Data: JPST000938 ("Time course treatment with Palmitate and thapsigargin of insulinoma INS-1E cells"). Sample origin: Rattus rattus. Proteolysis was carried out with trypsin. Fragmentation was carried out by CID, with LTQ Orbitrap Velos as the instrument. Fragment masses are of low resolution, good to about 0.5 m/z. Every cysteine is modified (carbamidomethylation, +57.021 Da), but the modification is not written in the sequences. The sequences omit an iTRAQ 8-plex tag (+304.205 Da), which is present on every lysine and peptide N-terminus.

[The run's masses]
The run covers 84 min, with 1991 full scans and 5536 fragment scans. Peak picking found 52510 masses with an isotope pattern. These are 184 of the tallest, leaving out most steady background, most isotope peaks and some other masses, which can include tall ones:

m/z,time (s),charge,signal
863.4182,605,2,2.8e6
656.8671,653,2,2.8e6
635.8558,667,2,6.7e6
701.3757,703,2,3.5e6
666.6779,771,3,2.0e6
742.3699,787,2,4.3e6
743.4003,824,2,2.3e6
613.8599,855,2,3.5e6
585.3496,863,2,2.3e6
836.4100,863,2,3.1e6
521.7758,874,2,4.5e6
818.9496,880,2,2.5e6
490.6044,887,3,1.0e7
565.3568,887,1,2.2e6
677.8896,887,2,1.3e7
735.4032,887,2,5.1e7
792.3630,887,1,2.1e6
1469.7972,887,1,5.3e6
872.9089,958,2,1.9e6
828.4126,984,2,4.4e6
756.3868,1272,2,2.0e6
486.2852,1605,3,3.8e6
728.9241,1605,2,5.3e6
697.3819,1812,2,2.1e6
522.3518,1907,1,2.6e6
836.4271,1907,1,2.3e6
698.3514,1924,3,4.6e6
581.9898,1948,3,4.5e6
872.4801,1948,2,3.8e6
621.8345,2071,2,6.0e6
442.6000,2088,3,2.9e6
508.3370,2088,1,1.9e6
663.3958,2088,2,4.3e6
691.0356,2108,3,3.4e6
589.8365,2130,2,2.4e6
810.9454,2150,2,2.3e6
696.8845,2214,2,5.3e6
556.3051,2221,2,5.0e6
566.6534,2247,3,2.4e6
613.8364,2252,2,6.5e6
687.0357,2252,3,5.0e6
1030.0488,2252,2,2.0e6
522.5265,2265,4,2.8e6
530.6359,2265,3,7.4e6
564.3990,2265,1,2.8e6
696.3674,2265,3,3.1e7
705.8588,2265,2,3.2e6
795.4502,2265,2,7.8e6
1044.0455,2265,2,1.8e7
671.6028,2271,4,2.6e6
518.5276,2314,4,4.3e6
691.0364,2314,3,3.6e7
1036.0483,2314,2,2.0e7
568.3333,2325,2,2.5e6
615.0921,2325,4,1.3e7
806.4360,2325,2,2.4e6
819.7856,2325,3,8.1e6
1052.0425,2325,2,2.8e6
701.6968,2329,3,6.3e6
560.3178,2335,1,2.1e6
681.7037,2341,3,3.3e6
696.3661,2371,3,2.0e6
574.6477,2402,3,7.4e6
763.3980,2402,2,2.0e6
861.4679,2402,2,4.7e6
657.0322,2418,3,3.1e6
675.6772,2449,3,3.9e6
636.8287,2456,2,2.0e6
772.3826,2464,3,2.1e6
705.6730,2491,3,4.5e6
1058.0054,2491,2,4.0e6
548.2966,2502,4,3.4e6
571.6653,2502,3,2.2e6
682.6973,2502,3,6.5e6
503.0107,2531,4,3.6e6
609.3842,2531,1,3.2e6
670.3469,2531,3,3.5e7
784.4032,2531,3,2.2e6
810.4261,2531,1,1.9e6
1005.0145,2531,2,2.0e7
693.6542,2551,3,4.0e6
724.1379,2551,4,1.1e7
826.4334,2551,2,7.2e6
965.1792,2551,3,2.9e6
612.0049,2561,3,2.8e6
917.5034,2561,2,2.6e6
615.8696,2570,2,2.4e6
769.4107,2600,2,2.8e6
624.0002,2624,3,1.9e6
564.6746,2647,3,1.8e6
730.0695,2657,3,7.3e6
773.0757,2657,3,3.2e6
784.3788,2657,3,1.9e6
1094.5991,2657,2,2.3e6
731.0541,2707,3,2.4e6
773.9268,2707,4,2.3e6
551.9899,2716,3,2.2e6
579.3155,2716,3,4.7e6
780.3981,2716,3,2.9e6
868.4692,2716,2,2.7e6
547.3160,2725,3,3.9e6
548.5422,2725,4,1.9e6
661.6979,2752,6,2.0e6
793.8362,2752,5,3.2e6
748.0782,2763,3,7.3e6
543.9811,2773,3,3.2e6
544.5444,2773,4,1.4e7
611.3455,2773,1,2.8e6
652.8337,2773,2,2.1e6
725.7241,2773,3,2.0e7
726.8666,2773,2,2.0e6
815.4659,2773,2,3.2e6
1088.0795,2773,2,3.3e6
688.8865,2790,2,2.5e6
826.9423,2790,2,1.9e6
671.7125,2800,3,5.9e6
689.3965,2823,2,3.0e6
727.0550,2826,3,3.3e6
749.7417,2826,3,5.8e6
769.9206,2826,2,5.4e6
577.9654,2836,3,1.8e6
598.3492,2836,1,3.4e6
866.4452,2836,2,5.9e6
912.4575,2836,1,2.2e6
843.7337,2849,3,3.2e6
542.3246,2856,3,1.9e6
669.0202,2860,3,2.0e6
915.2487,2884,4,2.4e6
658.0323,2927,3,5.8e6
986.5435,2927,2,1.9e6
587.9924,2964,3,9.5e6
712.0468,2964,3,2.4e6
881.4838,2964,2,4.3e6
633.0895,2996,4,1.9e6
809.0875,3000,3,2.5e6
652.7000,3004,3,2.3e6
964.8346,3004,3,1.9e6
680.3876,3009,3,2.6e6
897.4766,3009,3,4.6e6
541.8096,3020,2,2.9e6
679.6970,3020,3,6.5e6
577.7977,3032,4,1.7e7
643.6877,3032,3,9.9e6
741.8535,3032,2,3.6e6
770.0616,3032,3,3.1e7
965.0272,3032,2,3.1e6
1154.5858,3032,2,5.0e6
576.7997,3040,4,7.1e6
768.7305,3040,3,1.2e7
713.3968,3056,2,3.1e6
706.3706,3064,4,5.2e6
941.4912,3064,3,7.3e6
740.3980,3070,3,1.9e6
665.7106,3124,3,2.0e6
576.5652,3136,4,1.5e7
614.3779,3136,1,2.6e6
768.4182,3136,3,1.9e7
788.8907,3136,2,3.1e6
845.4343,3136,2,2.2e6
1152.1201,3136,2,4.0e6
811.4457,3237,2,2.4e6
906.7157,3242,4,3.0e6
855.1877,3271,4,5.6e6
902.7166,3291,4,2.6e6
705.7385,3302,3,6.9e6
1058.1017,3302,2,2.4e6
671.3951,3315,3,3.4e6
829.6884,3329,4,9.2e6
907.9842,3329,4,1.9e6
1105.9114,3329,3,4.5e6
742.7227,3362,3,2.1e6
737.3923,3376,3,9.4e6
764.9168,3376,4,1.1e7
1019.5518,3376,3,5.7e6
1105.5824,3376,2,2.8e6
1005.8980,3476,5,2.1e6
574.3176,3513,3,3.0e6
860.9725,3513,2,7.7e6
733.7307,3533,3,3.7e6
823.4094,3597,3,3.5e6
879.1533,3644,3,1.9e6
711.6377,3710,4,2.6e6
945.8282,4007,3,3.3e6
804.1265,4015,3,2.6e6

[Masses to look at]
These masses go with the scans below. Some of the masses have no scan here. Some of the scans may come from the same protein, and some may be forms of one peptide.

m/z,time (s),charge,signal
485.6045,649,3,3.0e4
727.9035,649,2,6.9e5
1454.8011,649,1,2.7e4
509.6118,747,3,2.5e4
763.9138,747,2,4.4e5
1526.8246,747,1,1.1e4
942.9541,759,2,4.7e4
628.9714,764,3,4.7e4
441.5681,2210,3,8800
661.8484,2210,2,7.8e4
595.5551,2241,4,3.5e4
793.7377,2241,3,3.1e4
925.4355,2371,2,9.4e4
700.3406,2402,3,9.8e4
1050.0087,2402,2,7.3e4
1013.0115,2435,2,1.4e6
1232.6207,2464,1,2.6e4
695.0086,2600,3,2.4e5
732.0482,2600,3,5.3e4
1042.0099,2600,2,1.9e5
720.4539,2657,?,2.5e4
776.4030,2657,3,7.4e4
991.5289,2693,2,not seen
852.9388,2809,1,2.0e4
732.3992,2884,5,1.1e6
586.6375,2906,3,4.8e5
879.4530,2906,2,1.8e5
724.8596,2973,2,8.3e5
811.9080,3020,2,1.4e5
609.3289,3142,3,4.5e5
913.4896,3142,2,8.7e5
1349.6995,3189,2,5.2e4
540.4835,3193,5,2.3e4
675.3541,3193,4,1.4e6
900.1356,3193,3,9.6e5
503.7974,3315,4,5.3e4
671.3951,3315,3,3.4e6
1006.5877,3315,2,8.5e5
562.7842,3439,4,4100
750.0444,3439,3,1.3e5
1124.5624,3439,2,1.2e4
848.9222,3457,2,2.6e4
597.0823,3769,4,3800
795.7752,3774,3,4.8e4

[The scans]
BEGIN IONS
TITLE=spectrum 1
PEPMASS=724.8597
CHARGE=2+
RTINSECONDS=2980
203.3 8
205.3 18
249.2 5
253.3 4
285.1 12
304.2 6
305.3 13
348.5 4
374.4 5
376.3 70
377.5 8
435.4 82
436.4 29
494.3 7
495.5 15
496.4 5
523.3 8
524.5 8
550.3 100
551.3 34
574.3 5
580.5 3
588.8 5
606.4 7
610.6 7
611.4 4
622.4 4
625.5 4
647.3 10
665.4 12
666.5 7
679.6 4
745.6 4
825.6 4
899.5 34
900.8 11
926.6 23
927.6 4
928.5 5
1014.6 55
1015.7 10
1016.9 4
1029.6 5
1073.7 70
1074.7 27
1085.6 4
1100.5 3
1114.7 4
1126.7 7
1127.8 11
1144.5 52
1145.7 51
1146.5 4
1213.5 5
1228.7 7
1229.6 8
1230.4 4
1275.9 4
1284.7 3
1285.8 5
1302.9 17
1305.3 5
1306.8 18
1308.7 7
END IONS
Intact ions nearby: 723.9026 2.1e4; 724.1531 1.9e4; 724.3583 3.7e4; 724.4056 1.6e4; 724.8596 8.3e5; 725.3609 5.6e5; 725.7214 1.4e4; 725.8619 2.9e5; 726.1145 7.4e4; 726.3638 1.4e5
Peaks accounted for:
y3 +LFR	435.4
y4 +D	550.3
y5 +D	665.4
y6 +C	825.6
y7 +T	926.6
y8 +F	1073.7
b1 +A	376.3
b2 +F	523.3
b5 +TCD	899.5
b6 +D	1014.6
b7 +L	1127.8
y2-H2O	304.2
y2-NH3	305.3
y5-H2O	647.3
b3-H2O	606.4
a1	348.5
a2	495.5
b1 isotope	377.5
y3 isotope	436.4
y4 isotope	551.3
y7 isotope	927.6
b6 isotope	1015.7
y8 isotope	1074.7
Top hit: AFTCDDLFR 99%
Protein: N-alpha-acetyltransferase 20 (Naa20, F7FBG0, Rattus norvegicus)

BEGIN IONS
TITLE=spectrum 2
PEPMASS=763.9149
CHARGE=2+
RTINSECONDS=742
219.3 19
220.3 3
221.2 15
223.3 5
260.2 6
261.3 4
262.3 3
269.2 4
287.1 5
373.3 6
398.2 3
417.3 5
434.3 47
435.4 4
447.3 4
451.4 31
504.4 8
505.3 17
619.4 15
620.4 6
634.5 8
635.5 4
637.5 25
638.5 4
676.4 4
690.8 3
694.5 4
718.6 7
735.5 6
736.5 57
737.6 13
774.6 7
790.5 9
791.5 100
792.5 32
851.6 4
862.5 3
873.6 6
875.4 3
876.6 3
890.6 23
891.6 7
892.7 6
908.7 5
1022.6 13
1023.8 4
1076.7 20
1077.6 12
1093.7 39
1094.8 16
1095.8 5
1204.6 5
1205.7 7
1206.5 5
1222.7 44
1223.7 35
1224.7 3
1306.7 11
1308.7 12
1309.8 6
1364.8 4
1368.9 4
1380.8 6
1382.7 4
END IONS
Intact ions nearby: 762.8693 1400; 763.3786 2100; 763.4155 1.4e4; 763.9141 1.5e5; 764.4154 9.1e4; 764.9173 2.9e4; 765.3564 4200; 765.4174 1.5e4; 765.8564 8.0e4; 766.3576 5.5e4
Peaks accounted for:
y1 +K	451.4
y3 +GE	637.5
y4 +V	736.5
y5 +D	851.6
y6 +G	908.7
y7 +N	1022.6
y8 +A	1093.7
b1 +E	434.3
b2 +A	505.3
b3 +N	619.4
b4 +G	676.4
b5 +D	791.5
y4-H2O	718.6
b5-NH3	774.6
b6-NH3	873.6
b6 or y6-H2O	890.6
b8 or y8-NH3	1076.7
b1 isotope	435.4
y3 isotope	638.5
y4 isotope	737.6
b5 isotope	792.5
y7 isotope	1023.8
y8 isotope	1094.8
Top hit: EANGDVGEK 99%
Protein: Nucleolar RNA helicase 2 (Ddx21, Q3B8Q1, Rattus norvegicus)

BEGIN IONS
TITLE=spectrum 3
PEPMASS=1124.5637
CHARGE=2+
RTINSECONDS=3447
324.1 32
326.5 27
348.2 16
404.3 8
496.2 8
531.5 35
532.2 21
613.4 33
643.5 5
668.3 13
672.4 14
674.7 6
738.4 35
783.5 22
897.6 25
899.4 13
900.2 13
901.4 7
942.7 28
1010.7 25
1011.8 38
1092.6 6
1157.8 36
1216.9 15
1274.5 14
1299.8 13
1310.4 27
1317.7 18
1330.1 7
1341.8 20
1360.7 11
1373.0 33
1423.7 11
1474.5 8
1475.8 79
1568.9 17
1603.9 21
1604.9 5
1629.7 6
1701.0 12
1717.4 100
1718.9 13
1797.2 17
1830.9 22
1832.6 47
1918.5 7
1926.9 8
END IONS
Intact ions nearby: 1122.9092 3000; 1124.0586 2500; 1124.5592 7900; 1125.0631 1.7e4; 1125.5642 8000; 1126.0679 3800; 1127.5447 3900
Peaks accounted for:
y5	532.2
y15	1717.4
y16 +L	1830.9
b2 +LL	531.5
b3 +H	668.3
b4 +D	783.5
b6 +LN	1010.7
b7 +F	1157.8
b11	1603.9
b9-H2O	1341.8
b11 isotope	1604.9
Top hit: LLHDLNFSDDEIHGFTA 99%
Protein: Cytochrome b5 reductase 4 (Cyb5r4, Q68EJ0, Rattus norvegicus)

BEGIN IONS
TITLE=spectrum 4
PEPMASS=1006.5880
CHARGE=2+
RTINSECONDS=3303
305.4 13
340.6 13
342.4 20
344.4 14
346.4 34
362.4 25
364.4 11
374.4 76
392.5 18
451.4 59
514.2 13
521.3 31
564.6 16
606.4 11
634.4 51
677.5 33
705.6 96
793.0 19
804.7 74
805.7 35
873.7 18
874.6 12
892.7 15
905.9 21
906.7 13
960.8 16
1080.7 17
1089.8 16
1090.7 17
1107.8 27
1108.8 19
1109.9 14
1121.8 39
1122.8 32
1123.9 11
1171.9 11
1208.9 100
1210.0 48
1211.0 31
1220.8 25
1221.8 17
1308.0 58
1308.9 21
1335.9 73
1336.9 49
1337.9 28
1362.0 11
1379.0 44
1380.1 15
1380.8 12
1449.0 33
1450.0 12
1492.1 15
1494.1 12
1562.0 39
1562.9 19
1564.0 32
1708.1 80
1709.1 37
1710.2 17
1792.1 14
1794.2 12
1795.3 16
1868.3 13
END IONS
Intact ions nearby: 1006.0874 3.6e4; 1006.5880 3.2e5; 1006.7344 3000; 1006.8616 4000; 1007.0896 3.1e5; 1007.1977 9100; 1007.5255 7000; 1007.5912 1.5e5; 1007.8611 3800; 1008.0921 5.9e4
Peaks accounted for:
y1 +K	451.4
y2 +L	564.6
y3 +L	677.5
y5 +LD	905.9
y7 +SE	1121.8
y8 +S	1208.9
y9 +V	1308.0
y10 +A	1379.0
y11 +L	1492.1
b1 +S	392.5
b2 +E	521.3
b3 +L	634.4
b4 +A	705.6
b5 +V	804.7
b8 +SSE	1107.8
b9 +L	1220.8
b10 +D	1335.9
b11 +L	1449.0
b12 +L	1562.0
b6-H2O	873.7
b7-H2O	960.8
b8-H2O	1089.8
a1	364.4
a3	606.4
b5 isotope	805.7
b6-H2O isotope	874.6
y5 isotope	906.7
b8 isotope	1108.8
y7 isotope	1122.8
y8 isotope	1210.0
b9 isotope	1221.8
y9 isotope	1308.9
b10 isotope	1336.9
y10 isotope	1380.1
b11 isotope	1450.0
b12 isotope	1562.9
Top hit: SELAVSSELDLLK 99%
Protein: Galectin-3-binding protein (Lgals3bp, O70513, Rattus norvegicus)

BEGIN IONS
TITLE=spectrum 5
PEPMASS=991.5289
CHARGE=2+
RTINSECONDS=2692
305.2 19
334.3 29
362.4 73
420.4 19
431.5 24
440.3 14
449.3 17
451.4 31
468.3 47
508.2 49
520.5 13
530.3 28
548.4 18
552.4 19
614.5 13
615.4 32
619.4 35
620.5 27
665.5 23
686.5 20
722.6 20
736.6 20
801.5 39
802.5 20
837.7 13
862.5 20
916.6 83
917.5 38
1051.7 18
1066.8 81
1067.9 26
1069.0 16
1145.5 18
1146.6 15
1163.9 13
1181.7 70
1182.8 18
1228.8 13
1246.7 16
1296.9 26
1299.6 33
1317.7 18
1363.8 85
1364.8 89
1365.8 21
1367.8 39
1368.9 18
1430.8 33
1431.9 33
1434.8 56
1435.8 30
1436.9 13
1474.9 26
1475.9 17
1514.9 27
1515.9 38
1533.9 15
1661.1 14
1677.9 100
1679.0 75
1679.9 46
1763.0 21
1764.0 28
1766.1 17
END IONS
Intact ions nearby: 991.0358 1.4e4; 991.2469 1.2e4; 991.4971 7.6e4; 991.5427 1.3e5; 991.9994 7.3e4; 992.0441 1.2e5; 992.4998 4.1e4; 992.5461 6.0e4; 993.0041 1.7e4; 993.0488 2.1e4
Peaks accounted for:
y1 +K	451.4
y2 +T	552.4
y3 +L	665.5
y4 +A	736.6
y5 +T	837.7
y7 +TQ	1066.8
y8 +D	1181.7
y9 +D	1296.9
y10 +A	1367.8
y11 +F	1514.9
b1 +Y	468.3
b2 +F	615.4
b3 +A	686.5
b4 +D	801.5
b5 +D	916.6
b8 +TQT	1246.7
b9 +A	1317.7
b10 +L	1430.8
b8-H2O	1228.8
a1	440.3
b4 isotope	802.5
b5 isotope	917.5
y7 isotope	1067.9
y8 isotope	1182.8
y10 isotope	1368.9
b10 isotope	1431.9
Top hit: YFADDTQTALTK 90%
Protein: E3 UFM1-protein ligase 1 (Ufl1, B2GV24, Rattus norvegicus)

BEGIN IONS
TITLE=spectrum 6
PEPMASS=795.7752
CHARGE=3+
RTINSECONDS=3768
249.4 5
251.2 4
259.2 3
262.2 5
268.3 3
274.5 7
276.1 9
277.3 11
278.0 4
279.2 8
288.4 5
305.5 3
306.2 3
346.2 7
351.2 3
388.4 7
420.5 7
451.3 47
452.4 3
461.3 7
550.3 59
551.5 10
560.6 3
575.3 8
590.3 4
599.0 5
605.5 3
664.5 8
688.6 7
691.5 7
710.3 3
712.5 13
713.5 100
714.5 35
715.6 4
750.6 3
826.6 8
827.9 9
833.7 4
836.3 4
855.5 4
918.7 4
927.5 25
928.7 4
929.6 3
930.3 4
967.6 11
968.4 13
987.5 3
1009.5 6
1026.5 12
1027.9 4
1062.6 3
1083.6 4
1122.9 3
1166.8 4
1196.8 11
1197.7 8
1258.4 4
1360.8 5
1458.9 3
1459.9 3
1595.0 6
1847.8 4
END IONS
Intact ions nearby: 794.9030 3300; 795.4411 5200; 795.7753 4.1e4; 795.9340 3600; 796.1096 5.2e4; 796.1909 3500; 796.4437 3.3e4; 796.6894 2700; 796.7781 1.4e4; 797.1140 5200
Peaks accounted for:
y1 +K	451.3
y2 +V	550.3
y2(2+)	276.1
y3 +Y	713.5
y4 +L	826.6
y6 +VT	1026.5
b1 +D	420.5
b4 +LGT	691.5
b6 +YI	967.6
b8 +ND	1196.8
b8(2+)	599.0
b10 +YV	1458.9
b14(2+)	968.4
b12-H2O(2+)	827.9
y1 isotope	452.4
y2 isotope	551.5
y3 isotope	714.5
b8 isotope	1197.7
b10 isotope	1459.9
Top hit: DLGTYINDYVTLYVK 99%
Protein: Beta-mannosidase (Manba, Q4FZV0, Rattus norvegicus)

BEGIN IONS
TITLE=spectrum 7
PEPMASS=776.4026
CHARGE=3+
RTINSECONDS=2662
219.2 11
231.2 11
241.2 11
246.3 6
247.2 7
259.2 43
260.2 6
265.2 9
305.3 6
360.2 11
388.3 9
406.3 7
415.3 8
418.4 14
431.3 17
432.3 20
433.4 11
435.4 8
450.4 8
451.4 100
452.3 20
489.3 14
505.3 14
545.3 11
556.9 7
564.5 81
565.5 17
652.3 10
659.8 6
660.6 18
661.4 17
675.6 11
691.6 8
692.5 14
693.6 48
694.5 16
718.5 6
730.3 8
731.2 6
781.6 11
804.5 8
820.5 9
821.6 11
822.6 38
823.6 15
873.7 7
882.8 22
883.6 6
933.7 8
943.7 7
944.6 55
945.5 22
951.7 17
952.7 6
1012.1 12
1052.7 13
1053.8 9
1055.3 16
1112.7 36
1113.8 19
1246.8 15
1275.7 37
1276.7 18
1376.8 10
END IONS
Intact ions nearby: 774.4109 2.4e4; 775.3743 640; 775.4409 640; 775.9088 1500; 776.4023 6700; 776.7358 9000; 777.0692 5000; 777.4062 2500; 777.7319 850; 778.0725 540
Peaks accounted for:
y1 +K	451.4
y2 +L	564.5
y3 +E	693.6
y4 +E	822.6
y5 +E	951.7
y6 +T	1052.7
y9(2+) +PAY	692.5
b1 +T	406.3
b2 +V	505.3
b4 +EM(ox)	781.6
b5 +Y	944.6
b7 +PA	1112.7
b7(2+)	556.9
b8 +Y	1275.7
b9 +T	1376.8
b12(2+) +EEE	882.8
y3-H2O	675.6
y4-H2O	804.5
y5-H2O	933.7
b12-H2O(2+)	873.7
y1 isotope	452.3
y2 isotope	565.5
y3 isotope	694.5
y4 isotope	823.6
b5 isotope	945.5
y6 isotope	1053.8
b7 isotope	1113.8
b8 isotope	1276.7
Top hit: TVEM(ox)YPAYTEEELK 99%
Protein: Nucleobindin-1 (Nucb1, Q63083, Rattus norvegicus)

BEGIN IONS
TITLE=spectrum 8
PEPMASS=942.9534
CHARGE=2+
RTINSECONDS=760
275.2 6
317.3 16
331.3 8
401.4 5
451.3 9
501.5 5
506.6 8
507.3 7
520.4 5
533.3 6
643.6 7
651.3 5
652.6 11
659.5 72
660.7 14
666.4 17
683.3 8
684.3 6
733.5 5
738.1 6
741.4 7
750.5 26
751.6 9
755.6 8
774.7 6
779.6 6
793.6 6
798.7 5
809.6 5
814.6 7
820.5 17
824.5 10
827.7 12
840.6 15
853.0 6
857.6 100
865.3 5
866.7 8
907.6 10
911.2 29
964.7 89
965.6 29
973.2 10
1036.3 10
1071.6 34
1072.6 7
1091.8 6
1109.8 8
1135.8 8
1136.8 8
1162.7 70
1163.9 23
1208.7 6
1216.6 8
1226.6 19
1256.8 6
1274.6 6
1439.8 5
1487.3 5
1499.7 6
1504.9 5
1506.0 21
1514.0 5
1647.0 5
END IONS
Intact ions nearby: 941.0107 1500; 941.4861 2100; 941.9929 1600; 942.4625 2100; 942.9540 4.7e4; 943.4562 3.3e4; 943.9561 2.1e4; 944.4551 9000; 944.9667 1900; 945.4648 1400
Peaks accounted for:
y3 +AAR	317.3
y7	659.5
y8 +D	774.7
y10 +DM(ox)	1036.3
y11 +V	1135.8
b4	750.5
b6 +VD	964.7
b8 +M(ox)D	1226.6
b11 +AAA	1439.8
b13(2+) +EA	820.5
b4-NH3	733.5
b8-H2O	1208.7
a2	520.4
b4 isotope	751.6
b6 isotope	965.6
Top hit: SRSDVDM(ox)DAAAEAAR 99%
Protein: Rho guanine nucleotide exchange factor 11 (Arhgef11, F1LQS9, Rattus norvegicus)

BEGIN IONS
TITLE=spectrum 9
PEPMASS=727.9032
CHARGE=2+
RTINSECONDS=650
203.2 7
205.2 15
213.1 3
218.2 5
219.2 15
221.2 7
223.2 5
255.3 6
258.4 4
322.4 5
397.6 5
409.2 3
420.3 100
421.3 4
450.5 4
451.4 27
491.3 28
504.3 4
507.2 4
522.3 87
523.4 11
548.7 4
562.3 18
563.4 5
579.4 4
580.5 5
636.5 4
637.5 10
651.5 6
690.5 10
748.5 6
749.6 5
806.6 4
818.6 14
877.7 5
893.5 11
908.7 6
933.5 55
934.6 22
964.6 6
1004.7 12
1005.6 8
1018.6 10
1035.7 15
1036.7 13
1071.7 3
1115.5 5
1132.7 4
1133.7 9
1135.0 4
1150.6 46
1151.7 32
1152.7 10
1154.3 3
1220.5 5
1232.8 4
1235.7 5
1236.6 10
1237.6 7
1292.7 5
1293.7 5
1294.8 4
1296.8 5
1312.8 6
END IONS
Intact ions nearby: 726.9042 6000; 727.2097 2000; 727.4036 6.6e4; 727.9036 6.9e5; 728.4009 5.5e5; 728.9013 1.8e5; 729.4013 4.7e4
Peaks accounted for:
y1 +K	451.4
y2 +A	522.3
y3 +D	637.5
y5 +QQ	893.5
y6 +A	964.6
y7 +A	1035.7
b1 +D	420.3
b2 +A	491.3
b3 +A	562.3
b4 +Q	690.5
b5 +Q	818.6
b6 +D	933.5
b7 +A	1004.7
y2-H2O	504.3
y4-NH3	748.5
y7-NH3	1018.6
b1 isotope	421.3
y2 isotope	523.4
b3 isotope	563.4
b6 isotope	934.6
b7 isotope	1005.6
Top hit: DAAQQDAK 99%
Protein: Ubiquitin domain-containing protein UBFD1 (Ubfd1, A6I8V8, Rattus norvegicus)

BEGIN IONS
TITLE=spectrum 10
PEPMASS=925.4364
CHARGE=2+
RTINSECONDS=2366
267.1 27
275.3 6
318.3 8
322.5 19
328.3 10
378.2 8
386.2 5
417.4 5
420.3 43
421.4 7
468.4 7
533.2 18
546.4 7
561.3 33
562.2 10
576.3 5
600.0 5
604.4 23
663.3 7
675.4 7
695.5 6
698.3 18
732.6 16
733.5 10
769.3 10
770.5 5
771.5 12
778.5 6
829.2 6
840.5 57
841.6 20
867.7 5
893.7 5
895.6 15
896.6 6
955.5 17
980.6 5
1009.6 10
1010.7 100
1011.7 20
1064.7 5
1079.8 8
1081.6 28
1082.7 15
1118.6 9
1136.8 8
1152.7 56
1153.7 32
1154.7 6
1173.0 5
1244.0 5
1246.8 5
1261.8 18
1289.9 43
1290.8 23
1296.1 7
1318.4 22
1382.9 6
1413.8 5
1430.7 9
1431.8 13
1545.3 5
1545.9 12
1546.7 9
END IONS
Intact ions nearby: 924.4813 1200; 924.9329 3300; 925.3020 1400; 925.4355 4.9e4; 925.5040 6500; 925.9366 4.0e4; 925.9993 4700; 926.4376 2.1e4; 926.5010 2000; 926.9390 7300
Peaks accounted for:
y4	561.3
y5 +H	698.3
y6 +A	769.3
y7 +A	840.5
y8 +D	955.5
y9 +Y	1118.6
y12 +LAQ	1430.7
b1 +D	420.3
b3 +LA	604.4
b4 +Q	732.6
b5 +Y	895.6
b6 +D	1010.7
b7 +A	1081.6
b8 +A	1152.7
b9 +H	1289.9
b11(2+) +HE	778.5
y12-NH3	1413.8
b7-NH3	1064.7
a3	576.3
a5	867.7
a9	1261.8
b1 isotope	421.4
y4 isotope	562.2
b4 isotope	733.5
y6 isotope	770.5
y7 isotope	841.6
b5 isotope	896.6
b6 isotope	1011.7
b7 isotope	1082.7
b8 isotope	1153.7
b9 isotope	1290.8
Top hit: DLAQYDAAHHEEF 99%
Protein: Nucleobindin-1 (Nucb1, Q63083, Rattus norvegicus)

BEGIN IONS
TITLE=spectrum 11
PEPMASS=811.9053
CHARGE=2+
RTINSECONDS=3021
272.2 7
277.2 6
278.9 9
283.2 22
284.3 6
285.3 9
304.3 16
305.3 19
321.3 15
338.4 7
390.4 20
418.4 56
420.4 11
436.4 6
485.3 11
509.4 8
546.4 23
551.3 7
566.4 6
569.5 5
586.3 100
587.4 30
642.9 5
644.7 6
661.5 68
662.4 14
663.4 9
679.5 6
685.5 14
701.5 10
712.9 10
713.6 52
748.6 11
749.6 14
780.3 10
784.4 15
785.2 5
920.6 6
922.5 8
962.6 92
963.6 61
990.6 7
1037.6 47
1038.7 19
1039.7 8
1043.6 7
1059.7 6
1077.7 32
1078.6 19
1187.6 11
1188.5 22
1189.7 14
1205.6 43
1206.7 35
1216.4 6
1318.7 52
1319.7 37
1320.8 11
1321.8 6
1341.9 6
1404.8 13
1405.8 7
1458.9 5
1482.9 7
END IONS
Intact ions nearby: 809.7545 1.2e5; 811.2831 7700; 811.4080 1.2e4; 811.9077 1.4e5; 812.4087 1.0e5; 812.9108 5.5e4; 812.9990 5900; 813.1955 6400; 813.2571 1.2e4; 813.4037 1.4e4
Peaks accounted for:
y2 +YR	338.4
y3 +F	485.3
y4 +T	586.3
y5 +D	701.5
y7 +FN	962.6
y8 +D	1077.7
y9 +Q	1205.6
b1 +I	418.4
b2 +Q	546.4
b3 +D	661.5
b5 +FN	922.5
b6 +D	1037.6
y2-NH3	321.3
y4-NH3	569.5
y9-H2O	1187.6
y9-NH3	1188.5
a1	390.4
y4 isotope	587.4
b3 isotope	662.4
y7 isotope	963.6
b6 isotope	1038.7
y8 isotope	1078.6
y9-NH3 isotope	1189.7
y9 isotope	1206.7
Top hit: IQDFNDTFYR 99%
Protein: NEDD8-activating enzyme E1 catalytic subunit (Uba3, Q99MI7, Rattus norvegicus)

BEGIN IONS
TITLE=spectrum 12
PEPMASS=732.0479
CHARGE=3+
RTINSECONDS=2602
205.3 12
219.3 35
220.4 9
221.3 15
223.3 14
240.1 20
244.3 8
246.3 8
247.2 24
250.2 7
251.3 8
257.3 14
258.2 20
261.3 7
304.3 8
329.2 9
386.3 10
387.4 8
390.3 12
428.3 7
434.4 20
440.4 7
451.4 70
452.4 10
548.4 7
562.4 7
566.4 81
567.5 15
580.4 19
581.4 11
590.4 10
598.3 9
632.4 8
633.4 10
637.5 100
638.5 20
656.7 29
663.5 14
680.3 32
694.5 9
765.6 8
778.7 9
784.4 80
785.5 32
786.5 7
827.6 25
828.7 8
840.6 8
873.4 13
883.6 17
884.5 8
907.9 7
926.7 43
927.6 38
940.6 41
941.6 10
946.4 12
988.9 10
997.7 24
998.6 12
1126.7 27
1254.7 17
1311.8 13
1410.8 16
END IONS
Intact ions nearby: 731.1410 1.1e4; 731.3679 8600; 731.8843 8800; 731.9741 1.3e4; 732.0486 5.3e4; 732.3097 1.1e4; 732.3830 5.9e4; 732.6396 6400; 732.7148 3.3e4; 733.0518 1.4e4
Peaks accounted for:
y1 +K	451.4
y2 +D	566.4
y3 +A	637.5
y4 +M(ox)	784.4
y5 +V	883.6
y6 +G	940.6
b3 +EM(ox)V	680.3
b4 +F	827.6
b5 +V	926.7
b6 +A	997.7
b7 +E	1126.7
b8 +Q	1254.7
b9 +G	1311.8
b9(2+)	656.7
b10 +V	1410.8
y2-H2O	548.4
y8-H2O(2+)	590.4
b1 or y1-NH3	434.4
y1 isotope	452.4
y2 isotope	567.5
y3 isotope	638.5
y4 isotope	785.5
b4 isotope	828.7
y5 isotope	884.5
y6 isotope	941.6
b6 isotope	998.6
Top hit: EM(ox)VFVAEQGVM(ox)ADK 99%
Protein: SH3 domain-binding protein 5 (Sh3bp5l, A0A8I6B595, Rattus norvegicus)

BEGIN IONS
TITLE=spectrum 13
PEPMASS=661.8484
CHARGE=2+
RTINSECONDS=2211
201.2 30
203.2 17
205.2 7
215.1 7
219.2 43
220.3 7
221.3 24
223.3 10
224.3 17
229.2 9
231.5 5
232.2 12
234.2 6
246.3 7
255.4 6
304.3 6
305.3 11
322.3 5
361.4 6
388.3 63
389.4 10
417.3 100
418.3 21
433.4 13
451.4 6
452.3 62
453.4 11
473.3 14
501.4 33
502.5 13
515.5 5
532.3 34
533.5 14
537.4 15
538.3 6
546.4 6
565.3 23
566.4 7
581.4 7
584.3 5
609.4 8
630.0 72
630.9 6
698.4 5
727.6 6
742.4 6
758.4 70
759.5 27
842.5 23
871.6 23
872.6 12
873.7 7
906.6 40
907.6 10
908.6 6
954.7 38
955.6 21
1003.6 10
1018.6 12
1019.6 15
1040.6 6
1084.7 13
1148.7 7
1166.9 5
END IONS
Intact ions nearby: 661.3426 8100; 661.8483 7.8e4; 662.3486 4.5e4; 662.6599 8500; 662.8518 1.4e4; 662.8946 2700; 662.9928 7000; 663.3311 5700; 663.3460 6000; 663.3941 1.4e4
Peaks accounted for:
y2 +ER	304.3
y3 +L	417.3
y4 +D	532.3
y6 +PE	758.4
y7 +I	871.6
b1 +M(ox)	452.3
b2 +I	565.3
b5 +PED	906.6
b6 +L	1019.6
b7 +E	1148.7
a2	537.4
y3 isotope	418.3
b1 isotope	453.4
b2 isotope	566.4
y6 isotope	759.5
y7 isotope	872.6
b5 isotope	907.6
Top hit: M(ox)IPEDLER 99%
Protein: Cysteine sulfinic acid decarboxylase (Csad, Q64611, Rattus norvegicus)

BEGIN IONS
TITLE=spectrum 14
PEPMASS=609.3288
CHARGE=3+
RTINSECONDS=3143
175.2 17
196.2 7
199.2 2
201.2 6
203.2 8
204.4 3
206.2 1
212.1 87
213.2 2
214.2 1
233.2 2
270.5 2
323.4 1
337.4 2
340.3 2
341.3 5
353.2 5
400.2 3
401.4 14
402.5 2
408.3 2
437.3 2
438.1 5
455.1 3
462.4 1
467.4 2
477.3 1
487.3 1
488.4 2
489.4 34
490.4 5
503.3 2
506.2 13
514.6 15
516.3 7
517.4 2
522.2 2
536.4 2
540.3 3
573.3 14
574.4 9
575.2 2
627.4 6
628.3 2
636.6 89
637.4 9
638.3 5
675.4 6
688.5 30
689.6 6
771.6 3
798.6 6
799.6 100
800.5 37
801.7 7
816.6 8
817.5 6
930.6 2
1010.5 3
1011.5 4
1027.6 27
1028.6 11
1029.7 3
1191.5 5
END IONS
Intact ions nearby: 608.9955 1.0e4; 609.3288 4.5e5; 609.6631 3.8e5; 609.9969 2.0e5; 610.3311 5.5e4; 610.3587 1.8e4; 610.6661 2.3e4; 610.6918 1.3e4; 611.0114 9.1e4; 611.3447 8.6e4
Peaks accounted for:
y1 +R	175.2
y3 +IL	401.4
y4 +D	516.3
y5 +G	573.3
y6 +D	688.5
y7 +Q	816.6
y8 +N	930.6
y9 +P	1027.6
y9(2+)	514.6
b2 +LA	489.4
b3 +F	636.6
b4 +Y	799.6
b6(2+) +PN	506.2
b8(2+) +QD	627.4
y7-H2O	798.6
a4	771.6
y3 isotope	402.5
b2 isotope	490.4
y4 isotope	517.4
b3 isotope	637.4
y6 isotope	689.6
b4 isotope	800.5
y9 isotope	1028.6
Top hit: LAFYPNQDGDILR 99%
Protein: GTPase activating protein and VPS9 domains 1 (Gapvd1, A0A8I5Y674, Rattus norvegicus)

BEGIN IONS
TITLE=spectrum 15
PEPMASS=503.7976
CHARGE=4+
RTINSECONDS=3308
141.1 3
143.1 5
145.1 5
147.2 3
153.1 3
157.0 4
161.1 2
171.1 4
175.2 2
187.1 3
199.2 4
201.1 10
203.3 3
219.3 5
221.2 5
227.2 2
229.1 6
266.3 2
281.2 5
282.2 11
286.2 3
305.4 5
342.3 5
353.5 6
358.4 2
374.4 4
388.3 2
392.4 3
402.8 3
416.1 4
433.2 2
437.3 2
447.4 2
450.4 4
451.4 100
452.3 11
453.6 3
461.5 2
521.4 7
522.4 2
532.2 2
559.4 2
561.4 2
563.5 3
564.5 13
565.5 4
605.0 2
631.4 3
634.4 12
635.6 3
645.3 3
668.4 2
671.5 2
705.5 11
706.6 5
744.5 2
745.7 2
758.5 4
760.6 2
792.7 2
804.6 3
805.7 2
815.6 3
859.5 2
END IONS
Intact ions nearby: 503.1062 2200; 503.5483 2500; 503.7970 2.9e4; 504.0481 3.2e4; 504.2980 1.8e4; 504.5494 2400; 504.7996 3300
The same neutral mass as scan 4, in a different charge state and at about the same time. The peaks in common include that scan's b1, b2, b3, b4, b5, y1 and y2.
Peaks accounted for:
y1 +K	451.4
y2 +L	564.5
y7(2+)	561.4
y8(2+) +S	605.0
b1 +S	392.4
b2 +E	521.4
b3 +L	634.4
b4 +A	705.5
b5 +V	804.6
y1 isotope	452.3
b2 isotope	522.4
y2 isotope	565.5
b3 isotope	635.6
b4 isotope	706.6
b5 isotope	805.7
Top hit: SELAVSSELDLLK 99%
Protein: Galectin-3-binding protein (Lgals3bp, O70513, Rattus norvegicus)

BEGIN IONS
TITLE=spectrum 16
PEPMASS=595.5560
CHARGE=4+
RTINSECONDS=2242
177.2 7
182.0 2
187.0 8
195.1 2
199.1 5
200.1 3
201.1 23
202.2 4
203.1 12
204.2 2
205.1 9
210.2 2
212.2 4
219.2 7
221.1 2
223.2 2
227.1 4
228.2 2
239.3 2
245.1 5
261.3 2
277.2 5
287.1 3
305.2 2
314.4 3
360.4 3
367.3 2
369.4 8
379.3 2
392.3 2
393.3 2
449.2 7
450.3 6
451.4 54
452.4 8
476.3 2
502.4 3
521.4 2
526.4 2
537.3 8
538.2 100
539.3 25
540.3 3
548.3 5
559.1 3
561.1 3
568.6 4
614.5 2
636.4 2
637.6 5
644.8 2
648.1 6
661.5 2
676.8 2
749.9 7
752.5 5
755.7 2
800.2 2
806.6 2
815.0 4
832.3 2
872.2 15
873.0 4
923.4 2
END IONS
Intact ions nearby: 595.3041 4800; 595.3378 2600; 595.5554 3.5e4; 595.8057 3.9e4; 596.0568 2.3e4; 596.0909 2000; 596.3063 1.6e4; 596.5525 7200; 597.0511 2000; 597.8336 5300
Peaks accounted for:
y1 +K	451.4
y2 +S	538.2
y3 +V	637.6
y4 +D	752.5
b9(2+)	648.1
b13(2+)	872.2
y2-NH3	521.4
Top hit: M(ox)DRDLGSAQGFEDVSK 99%
Protein: Zinc finger CCCH type containing 13 (Zc3h13, E9PSN4, Rattus norvegicus)

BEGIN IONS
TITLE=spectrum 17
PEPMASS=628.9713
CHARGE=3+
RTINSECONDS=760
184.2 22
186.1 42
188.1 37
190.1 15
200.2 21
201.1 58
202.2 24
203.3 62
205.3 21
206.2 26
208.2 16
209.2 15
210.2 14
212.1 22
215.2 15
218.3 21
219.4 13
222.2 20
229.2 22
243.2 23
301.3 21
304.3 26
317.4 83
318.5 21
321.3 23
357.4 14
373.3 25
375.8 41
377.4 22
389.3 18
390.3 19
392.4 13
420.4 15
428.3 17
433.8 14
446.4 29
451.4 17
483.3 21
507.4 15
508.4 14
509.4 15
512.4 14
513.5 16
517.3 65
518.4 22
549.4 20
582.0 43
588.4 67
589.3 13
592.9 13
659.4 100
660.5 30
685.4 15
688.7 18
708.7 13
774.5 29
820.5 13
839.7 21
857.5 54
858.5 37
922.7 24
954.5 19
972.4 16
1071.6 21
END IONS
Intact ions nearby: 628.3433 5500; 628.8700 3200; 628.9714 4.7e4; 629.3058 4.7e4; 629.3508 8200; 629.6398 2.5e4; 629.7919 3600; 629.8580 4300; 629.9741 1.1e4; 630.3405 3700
The same neutral mass as scan 8, in a different charge state and at about the same time. The peaks in common include that scan's b13(2+), y3, y7 and y8.
Peaks accounted for:
y3 +AAR	317.4
y4 +E	446.4
y5 +A	517.3
y6 +A	588.4
y7 +A	659.4
y8 +D	774.5
b1 +S	392.4
b4(2+) +RSD	375.8
b13(2+)	820.5
y2-NH3	229.2
y4-H2O	428.3
y5 isotope	518.4
y6 isotope	589.3
y7 isotope	660.5
Top hit: SRSDVDM(ox)DAAAEAAR 99%
Protein: Rho guanine nucleotide exchange factor 11 (Arhgef11, F1LQS9, Rattus norvegicus)

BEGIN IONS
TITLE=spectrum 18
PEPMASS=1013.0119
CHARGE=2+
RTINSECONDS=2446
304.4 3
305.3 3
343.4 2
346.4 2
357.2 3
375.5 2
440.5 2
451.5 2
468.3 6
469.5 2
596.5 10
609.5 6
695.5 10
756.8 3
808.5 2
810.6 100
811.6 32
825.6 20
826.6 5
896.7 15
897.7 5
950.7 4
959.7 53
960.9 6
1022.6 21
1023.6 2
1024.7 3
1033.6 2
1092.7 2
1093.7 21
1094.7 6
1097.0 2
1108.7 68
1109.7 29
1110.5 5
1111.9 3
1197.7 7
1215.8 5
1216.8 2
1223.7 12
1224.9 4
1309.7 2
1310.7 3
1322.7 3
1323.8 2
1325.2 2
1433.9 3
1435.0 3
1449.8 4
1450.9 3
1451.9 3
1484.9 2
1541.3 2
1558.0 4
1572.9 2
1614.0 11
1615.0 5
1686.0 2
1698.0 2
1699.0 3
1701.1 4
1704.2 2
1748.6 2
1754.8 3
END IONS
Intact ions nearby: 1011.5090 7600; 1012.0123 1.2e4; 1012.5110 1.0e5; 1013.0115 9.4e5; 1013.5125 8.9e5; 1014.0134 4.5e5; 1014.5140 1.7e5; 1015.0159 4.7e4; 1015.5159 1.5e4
Peaks accounted for: no ion series assigned
Top hit: no peptide assigned

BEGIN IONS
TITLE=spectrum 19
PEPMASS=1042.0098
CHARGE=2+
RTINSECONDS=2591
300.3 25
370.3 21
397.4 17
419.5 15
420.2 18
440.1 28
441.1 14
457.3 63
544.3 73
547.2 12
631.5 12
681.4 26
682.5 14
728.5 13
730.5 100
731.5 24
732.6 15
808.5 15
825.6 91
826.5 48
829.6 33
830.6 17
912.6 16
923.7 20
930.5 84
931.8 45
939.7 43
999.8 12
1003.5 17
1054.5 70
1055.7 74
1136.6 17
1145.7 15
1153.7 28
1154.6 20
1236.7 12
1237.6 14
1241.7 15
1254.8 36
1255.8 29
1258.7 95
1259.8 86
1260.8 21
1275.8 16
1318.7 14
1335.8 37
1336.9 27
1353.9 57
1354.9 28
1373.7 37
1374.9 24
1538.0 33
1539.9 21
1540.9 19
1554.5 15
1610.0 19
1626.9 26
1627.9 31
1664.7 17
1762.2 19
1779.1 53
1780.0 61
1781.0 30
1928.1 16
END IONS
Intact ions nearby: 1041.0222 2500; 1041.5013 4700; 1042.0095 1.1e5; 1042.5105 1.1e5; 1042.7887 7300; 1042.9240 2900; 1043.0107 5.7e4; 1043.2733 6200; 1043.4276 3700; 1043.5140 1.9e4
Peaks accounted for:
y4	457.3
y5 +S	544.3
y6 +W	730.5
y7 +V	829.6
y8 +T	930.5
y11 +NDV	1258.7
y12 +D	1373.7
y14 +QY	1664.7
b1 +N	419.5
b2 +Q	547.2
b4 +YD	825.6
b5 +N	939.7
b6 +D	1054.5
b7 +V	1153.7
b8 +T	1254.8
b9 +V	1353.9
b10 +W	1539.9
b11 +S	1626.9
y8-H2O	912.6
y11-NH3	1241.7
b4-NH3	808.5
b7-NH3	1136.6
b8-H2O	1236.7
b8-NH3	1237.6
b9-H2O	1335.8
b11-NH3	1610.0
y6 isotope	731.5
b4 isotope	826.5
y7 isotope	830.6
b7 isotope	1154.6
b8 isotope	1255.8
y11 isotope	1259.8
b9-H2O isotope	1336.9
b9 isotope	1354.9
y12 isotope	1374.9
b10 isotope	1540.9
b11 isotope	1627.9
Top hit: NQYDNDVTVWSPQGR 99%
Protein: Proteasome subunit alpha type-1 (Psma1, P18420, Rattus norvegicus)

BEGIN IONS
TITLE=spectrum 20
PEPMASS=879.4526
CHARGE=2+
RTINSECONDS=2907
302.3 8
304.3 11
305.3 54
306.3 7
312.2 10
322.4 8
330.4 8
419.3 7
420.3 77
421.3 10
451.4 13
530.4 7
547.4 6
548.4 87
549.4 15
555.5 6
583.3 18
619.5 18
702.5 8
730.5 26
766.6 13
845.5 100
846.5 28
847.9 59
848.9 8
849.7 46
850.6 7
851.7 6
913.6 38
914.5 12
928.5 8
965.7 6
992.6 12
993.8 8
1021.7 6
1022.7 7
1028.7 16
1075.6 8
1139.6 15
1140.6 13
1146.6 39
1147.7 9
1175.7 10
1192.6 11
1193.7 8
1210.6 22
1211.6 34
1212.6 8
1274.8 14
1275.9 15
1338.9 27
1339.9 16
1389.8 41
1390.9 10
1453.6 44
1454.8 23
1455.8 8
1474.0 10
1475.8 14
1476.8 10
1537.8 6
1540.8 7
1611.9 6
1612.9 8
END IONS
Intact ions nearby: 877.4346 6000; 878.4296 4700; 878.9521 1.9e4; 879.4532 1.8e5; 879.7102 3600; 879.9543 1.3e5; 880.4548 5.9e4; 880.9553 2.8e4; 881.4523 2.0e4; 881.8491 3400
Peaks accounted for:
y1 +K	451.4
y2 +P	548.4
y3 +A	619.5
y4 +F	766.6
y5 +M(ox)	913.6
y6 +D	1028.7
y7 +F	1175.7
y8 +Y	1338.9
b1 +D	420.3
b2 +Y	583.3
b3 +F	730.5
b4 +D	845.5
b5 +M(ox)	992.6
b6 +F	1139.6
b7 +A	1210.6
y2-H2O	530.4
b7-H2O	1192.6
a2	555.5
a3	702.5
b1 isotope	421.3
y2 isotope	549.4
b4 isotope	846.5
y5 isotope	914.5
b6 isotope	1140.6
b7-H2O isotope	1193.7
y8 isotope	1339.9
Top hit: DYFDM(ox)FAPK 99%
Protein: Paxillin (Pxn, Q66H76, Rattus norvegicus)

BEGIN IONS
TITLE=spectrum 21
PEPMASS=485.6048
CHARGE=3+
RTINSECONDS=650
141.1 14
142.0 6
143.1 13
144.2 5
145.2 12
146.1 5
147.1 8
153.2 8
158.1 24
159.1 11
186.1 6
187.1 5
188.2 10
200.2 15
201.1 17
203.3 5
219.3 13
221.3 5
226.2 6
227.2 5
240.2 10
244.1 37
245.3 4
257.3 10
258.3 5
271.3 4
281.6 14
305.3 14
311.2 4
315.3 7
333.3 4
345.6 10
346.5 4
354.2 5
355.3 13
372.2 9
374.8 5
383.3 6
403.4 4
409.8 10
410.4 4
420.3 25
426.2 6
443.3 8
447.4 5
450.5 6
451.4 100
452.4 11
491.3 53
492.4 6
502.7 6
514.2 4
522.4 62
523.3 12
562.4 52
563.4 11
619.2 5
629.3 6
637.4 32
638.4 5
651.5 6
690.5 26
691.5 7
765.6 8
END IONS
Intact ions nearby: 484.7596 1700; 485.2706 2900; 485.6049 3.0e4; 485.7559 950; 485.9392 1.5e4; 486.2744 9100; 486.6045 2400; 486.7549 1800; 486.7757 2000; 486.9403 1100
The same neutral mass as scan 9, at another charge and at about the same time. The peaks in common include that scan's b1, b2, b3, b4, y1, y2 and y3.
Peaks accounted for:
y1 +K	451.4
y2 +A	522.4
y3 +D	637.4
y4 +Q	765.6
y4(2+)	383.3
y5(2+) +Q	447.4
b1 +D	420.3
b2 +A	491.3
b3 +A	562.4
b4 +Q	690.5
b4(2+)	345.6
b5(2+) +Q	409.8
y1 isotope	452.4
b2 isotope	492.4
y2 isotope	523.3
b3 isotope	563.4
y3 isotope	638.4
b4 isotope	691.5
Top hit: DAAQQDAK 99%
Protein: Ubiquitin domain-containing protein UBFD1 (Ubfd1, A6I8V8, Rattus norvegicus)

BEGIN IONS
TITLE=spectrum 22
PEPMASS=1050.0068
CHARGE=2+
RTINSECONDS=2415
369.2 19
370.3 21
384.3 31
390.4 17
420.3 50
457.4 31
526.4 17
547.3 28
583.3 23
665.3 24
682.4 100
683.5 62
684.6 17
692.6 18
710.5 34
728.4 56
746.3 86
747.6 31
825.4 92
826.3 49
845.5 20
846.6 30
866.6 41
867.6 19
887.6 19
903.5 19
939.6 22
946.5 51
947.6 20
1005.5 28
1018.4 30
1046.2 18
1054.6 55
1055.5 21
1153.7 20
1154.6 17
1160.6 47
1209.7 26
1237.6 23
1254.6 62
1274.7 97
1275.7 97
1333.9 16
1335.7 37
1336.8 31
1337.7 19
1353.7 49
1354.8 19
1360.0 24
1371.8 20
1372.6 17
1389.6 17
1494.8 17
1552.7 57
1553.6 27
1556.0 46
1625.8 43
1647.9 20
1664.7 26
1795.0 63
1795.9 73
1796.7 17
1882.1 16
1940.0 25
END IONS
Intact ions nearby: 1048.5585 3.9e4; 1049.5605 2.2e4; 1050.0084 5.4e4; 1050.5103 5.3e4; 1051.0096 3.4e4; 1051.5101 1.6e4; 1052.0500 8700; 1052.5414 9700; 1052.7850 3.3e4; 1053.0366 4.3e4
Against scan 19, the neutral mass is about 15.99 Da heavier. Shared peaks include scan 19's b2, b4, b5, b6, b7, b8, b9 and y4. Shifted by that mass: scan 19's y6 to 746.3, y7 to 845.5, y8 to 946.5, y11 to 1274.7, y12 to 1389.6.
Peaks accounted for:
y4	457.4
y6 +W(ox)S	746.3
y7 +V	845.5
y8 +T	946.5
y10 +DV	1160.6
y11 +N	1274.7
y12 +D	1389.6
y13 +Y	1552.7
b2 +NQ	547.3
b3 +Y	710.5
b4 +D	825.4
b5 +N	939.6
b6 +D	1054.6
b7 +V	1153.7
b8 +T	1254.6
b9 +V	1353.7
y6-H2O	728.4
y12-H2O	1371.8
b3-H2O	692.6
b8-NH3	1237.6
b9-H2O	1335.7
a3	682.4
b4 isotope	826.3
y8 isotope	947.6
b6 isotope	1055.5
b7 isotope	1154.6
y11 isotope	1275.7
b9-H2O isotope	1336.8
b9 isotope	1354.8
y12-H2O isotope	1372.6
y13 isotope	1553.6
Top hit: NQYDNDVTVW(ox)SPQGR 90%
Protein: Proteasome subunit alpha type-1 (Psma1, P18420, Rattus norvegicus)

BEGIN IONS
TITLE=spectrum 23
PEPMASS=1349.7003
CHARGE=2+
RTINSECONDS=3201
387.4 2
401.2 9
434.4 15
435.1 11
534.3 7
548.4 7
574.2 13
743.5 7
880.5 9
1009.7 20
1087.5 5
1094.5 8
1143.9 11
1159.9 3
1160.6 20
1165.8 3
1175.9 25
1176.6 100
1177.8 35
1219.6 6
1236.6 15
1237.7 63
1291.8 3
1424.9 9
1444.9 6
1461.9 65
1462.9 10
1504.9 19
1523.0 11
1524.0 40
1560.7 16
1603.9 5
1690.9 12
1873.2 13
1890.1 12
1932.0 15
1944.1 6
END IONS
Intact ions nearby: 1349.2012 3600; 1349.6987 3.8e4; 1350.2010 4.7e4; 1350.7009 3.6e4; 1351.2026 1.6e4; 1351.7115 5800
Peaks accounted for:
y2 +PK	548.4
y7	1176.6
y8 +D	1291.8
y10 +GL	1461.9
b1 +E	434.4
b4 +VW(diox)E	880.5
b5 +E	1009.7
b7 +LD	1237.7
b10 +GLD	1523.0
b13 +PNR	1890.1
y7-NH3	1159.9
y10-NH3	1444.9
b7-H2O	1219.6
b10-H2O	1504.9
b13-NH3	1873.2
y7 isotope	1177.8
y10 isotope	1462.9
Top hit: EVW(diox)EELDGLDPNRFNPK 85%; other 15%
Protein: Nucleobindin-1 (Nucb1, Q63083, Rattus norvegicus)

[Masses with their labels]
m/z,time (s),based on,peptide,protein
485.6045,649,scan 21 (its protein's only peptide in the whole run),DAAQQDAK,Ubfd1 (rests on one peptide)
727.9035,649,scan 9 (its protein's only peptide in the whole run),DAAQQDAK,Ubfd1 (rests on one peptide)
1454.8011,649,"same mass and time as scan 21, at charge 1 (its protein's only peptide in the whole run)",DAAQQDAK,Ubfd1 (rests on one peptide)
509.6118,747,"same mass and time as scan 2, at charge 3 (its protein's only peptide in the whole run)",EANGDVGEK,Ddx21 (rests on one peptide)
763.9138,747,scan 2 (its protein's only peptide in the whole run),EANGDVGEK,Ddx21 (rests on one peptide)
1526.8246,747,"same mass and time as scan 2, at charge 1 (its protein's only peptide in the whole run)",EANGDVGEK,Ddx21 (rests on one peptide)
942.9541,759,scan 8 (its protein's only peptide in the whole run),SRSDVDM(ox)DAAAEAAR,Arhgef11 (rests on one peptide)
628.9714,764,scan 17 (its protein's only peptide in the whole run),SRSDVDM(ox)DAAAEAAR,Arhgef11 (rests on one peptide)
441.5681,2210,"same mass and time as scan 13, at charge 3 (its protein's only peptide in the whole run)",M(ox)IPEDLER,Csad (rests on one peptide)
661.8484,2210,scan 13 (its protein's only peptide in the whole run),M(ox)IPEDLER,Csad (rests on one peptide)
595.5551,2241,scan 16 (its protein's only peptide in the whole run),M(ox)DRDLGSAQGFEDVSK,Zc3h13 (rests on one peptide)
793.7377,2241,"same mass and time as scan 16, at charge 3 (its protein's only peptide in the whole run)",M(ox)DRDLGSAQGFEDVSK,Zc3h13 (rests on one peptide)
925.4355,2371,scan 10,DLAQYDAAHHEEF,Nucb1
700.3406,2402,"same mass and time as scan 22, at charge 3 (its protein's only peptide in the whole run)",NQYDNDVTVW(ox)SPQGR,Psma1 (rests on one peptide)
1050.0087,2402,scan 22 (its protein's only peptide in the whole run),NQYDNDVTVW(ox)SPQGR,Psma1 (rests on one peptide)
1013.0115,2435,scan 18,unlabelled,-
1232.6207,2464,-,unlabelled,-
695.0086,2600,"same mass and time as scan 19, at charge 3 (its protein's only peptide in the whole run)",NQYDNDVTVWSPQGR,Psma1 (rests on one peptide)
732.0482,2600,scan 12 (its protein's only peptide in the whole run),EM(ox)VFVAEQGVM(ox)ADK,Sh3bp5l (rests on one peptide)
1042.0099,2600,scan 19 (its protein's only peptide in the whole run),NQYDNDVTVWSPQGR,Psma1 (rests on one peptide)
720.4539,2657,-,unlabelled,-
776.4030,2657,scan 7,TVEM(ox)YPAYTEEELK,Nucb1
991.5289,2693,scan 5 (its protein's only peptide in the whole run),YFADDTQTALTK,Ufl1 (rests on one peptide)
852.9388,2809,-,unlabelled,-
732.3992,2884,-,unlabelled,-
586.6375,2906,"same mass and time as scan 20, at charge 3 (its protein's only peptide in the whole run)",DYFDM(ox)FAPK,Pxn (rests on one peptide)
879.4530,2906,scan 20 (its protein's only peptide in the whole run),DYFDM(ox)FAPK,Pxn (rests on one peptide)
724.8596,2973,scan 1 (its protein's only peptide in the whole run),AFTCDDLFR,Naa20 (rests on one peptide)
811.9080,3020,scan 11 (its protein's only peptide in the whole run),IQDFNDTFYR,Uba3 (rests on one peptide)
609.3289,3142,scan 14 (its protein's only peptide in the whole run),LAFYPNQDGDILR,Gapvd1 (rests on one peptide)
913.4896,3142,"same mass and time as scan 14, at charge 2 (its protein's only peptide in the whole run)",LAFYPNQDGDILR,Gapvd1 (rests on one peptide)
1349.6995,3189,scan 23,EVW(diox)EELDGLDPNRFNPK,Nucb1
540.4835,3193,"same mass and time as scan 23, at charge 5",EVW(diox)EELDGLDPNRFNPK,Nucb1
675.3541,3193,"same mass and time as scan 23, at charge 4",EVW(diox)EELDGLDPNRFNPK,Nucb1
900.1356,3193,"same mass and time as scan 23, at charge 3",EVW(diox)EELDGLDPNRFNPK,Nucb1
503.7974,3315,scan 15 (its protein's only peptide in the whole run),SELAVSSELDLLK,Lgals3bp (rests on one peptide)
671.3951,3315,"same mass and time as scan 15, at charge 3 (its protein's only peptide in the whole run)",SELAVSSELDLLK,Lgals3bp (rests on one peptide)
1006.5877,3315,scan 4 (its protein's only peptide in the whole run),SELAVSSELDLLK,Lgals3bp (rests on one peptide)
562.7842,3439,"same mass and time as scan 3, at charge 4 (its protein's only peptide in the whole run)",LLHDLNFSDDEIHGFTA,Cyb5r4 (rests on one peptide)
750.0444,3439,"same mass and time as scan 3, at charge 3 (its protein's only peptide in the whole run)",LLHDLNFSDDEIHGFTA,Cyb5r4 (rests on one peptide)
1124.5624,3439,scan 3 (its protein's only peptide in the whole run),LLHDLNFSDDEIHGFTA,Cyb5r4 (rests on one peptide)
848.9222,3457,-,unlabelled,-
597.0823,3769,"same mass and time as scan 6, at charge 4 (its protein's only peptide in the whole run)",DLGTYINDYVTLYVK,Manba (rests on one peptide)
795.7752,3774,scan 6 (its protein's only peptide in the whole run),DLGTYINDYVTLYVK,Manba (rests on one peptide)

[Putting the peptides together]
- Scans 7, 10 and 23: 3 peptides of Nucleobindin-1 (Nucb1, Q63083, Rattus norvegicus). These scans cover residues 163-175, 229-245 and 334-347 of its 459 residues.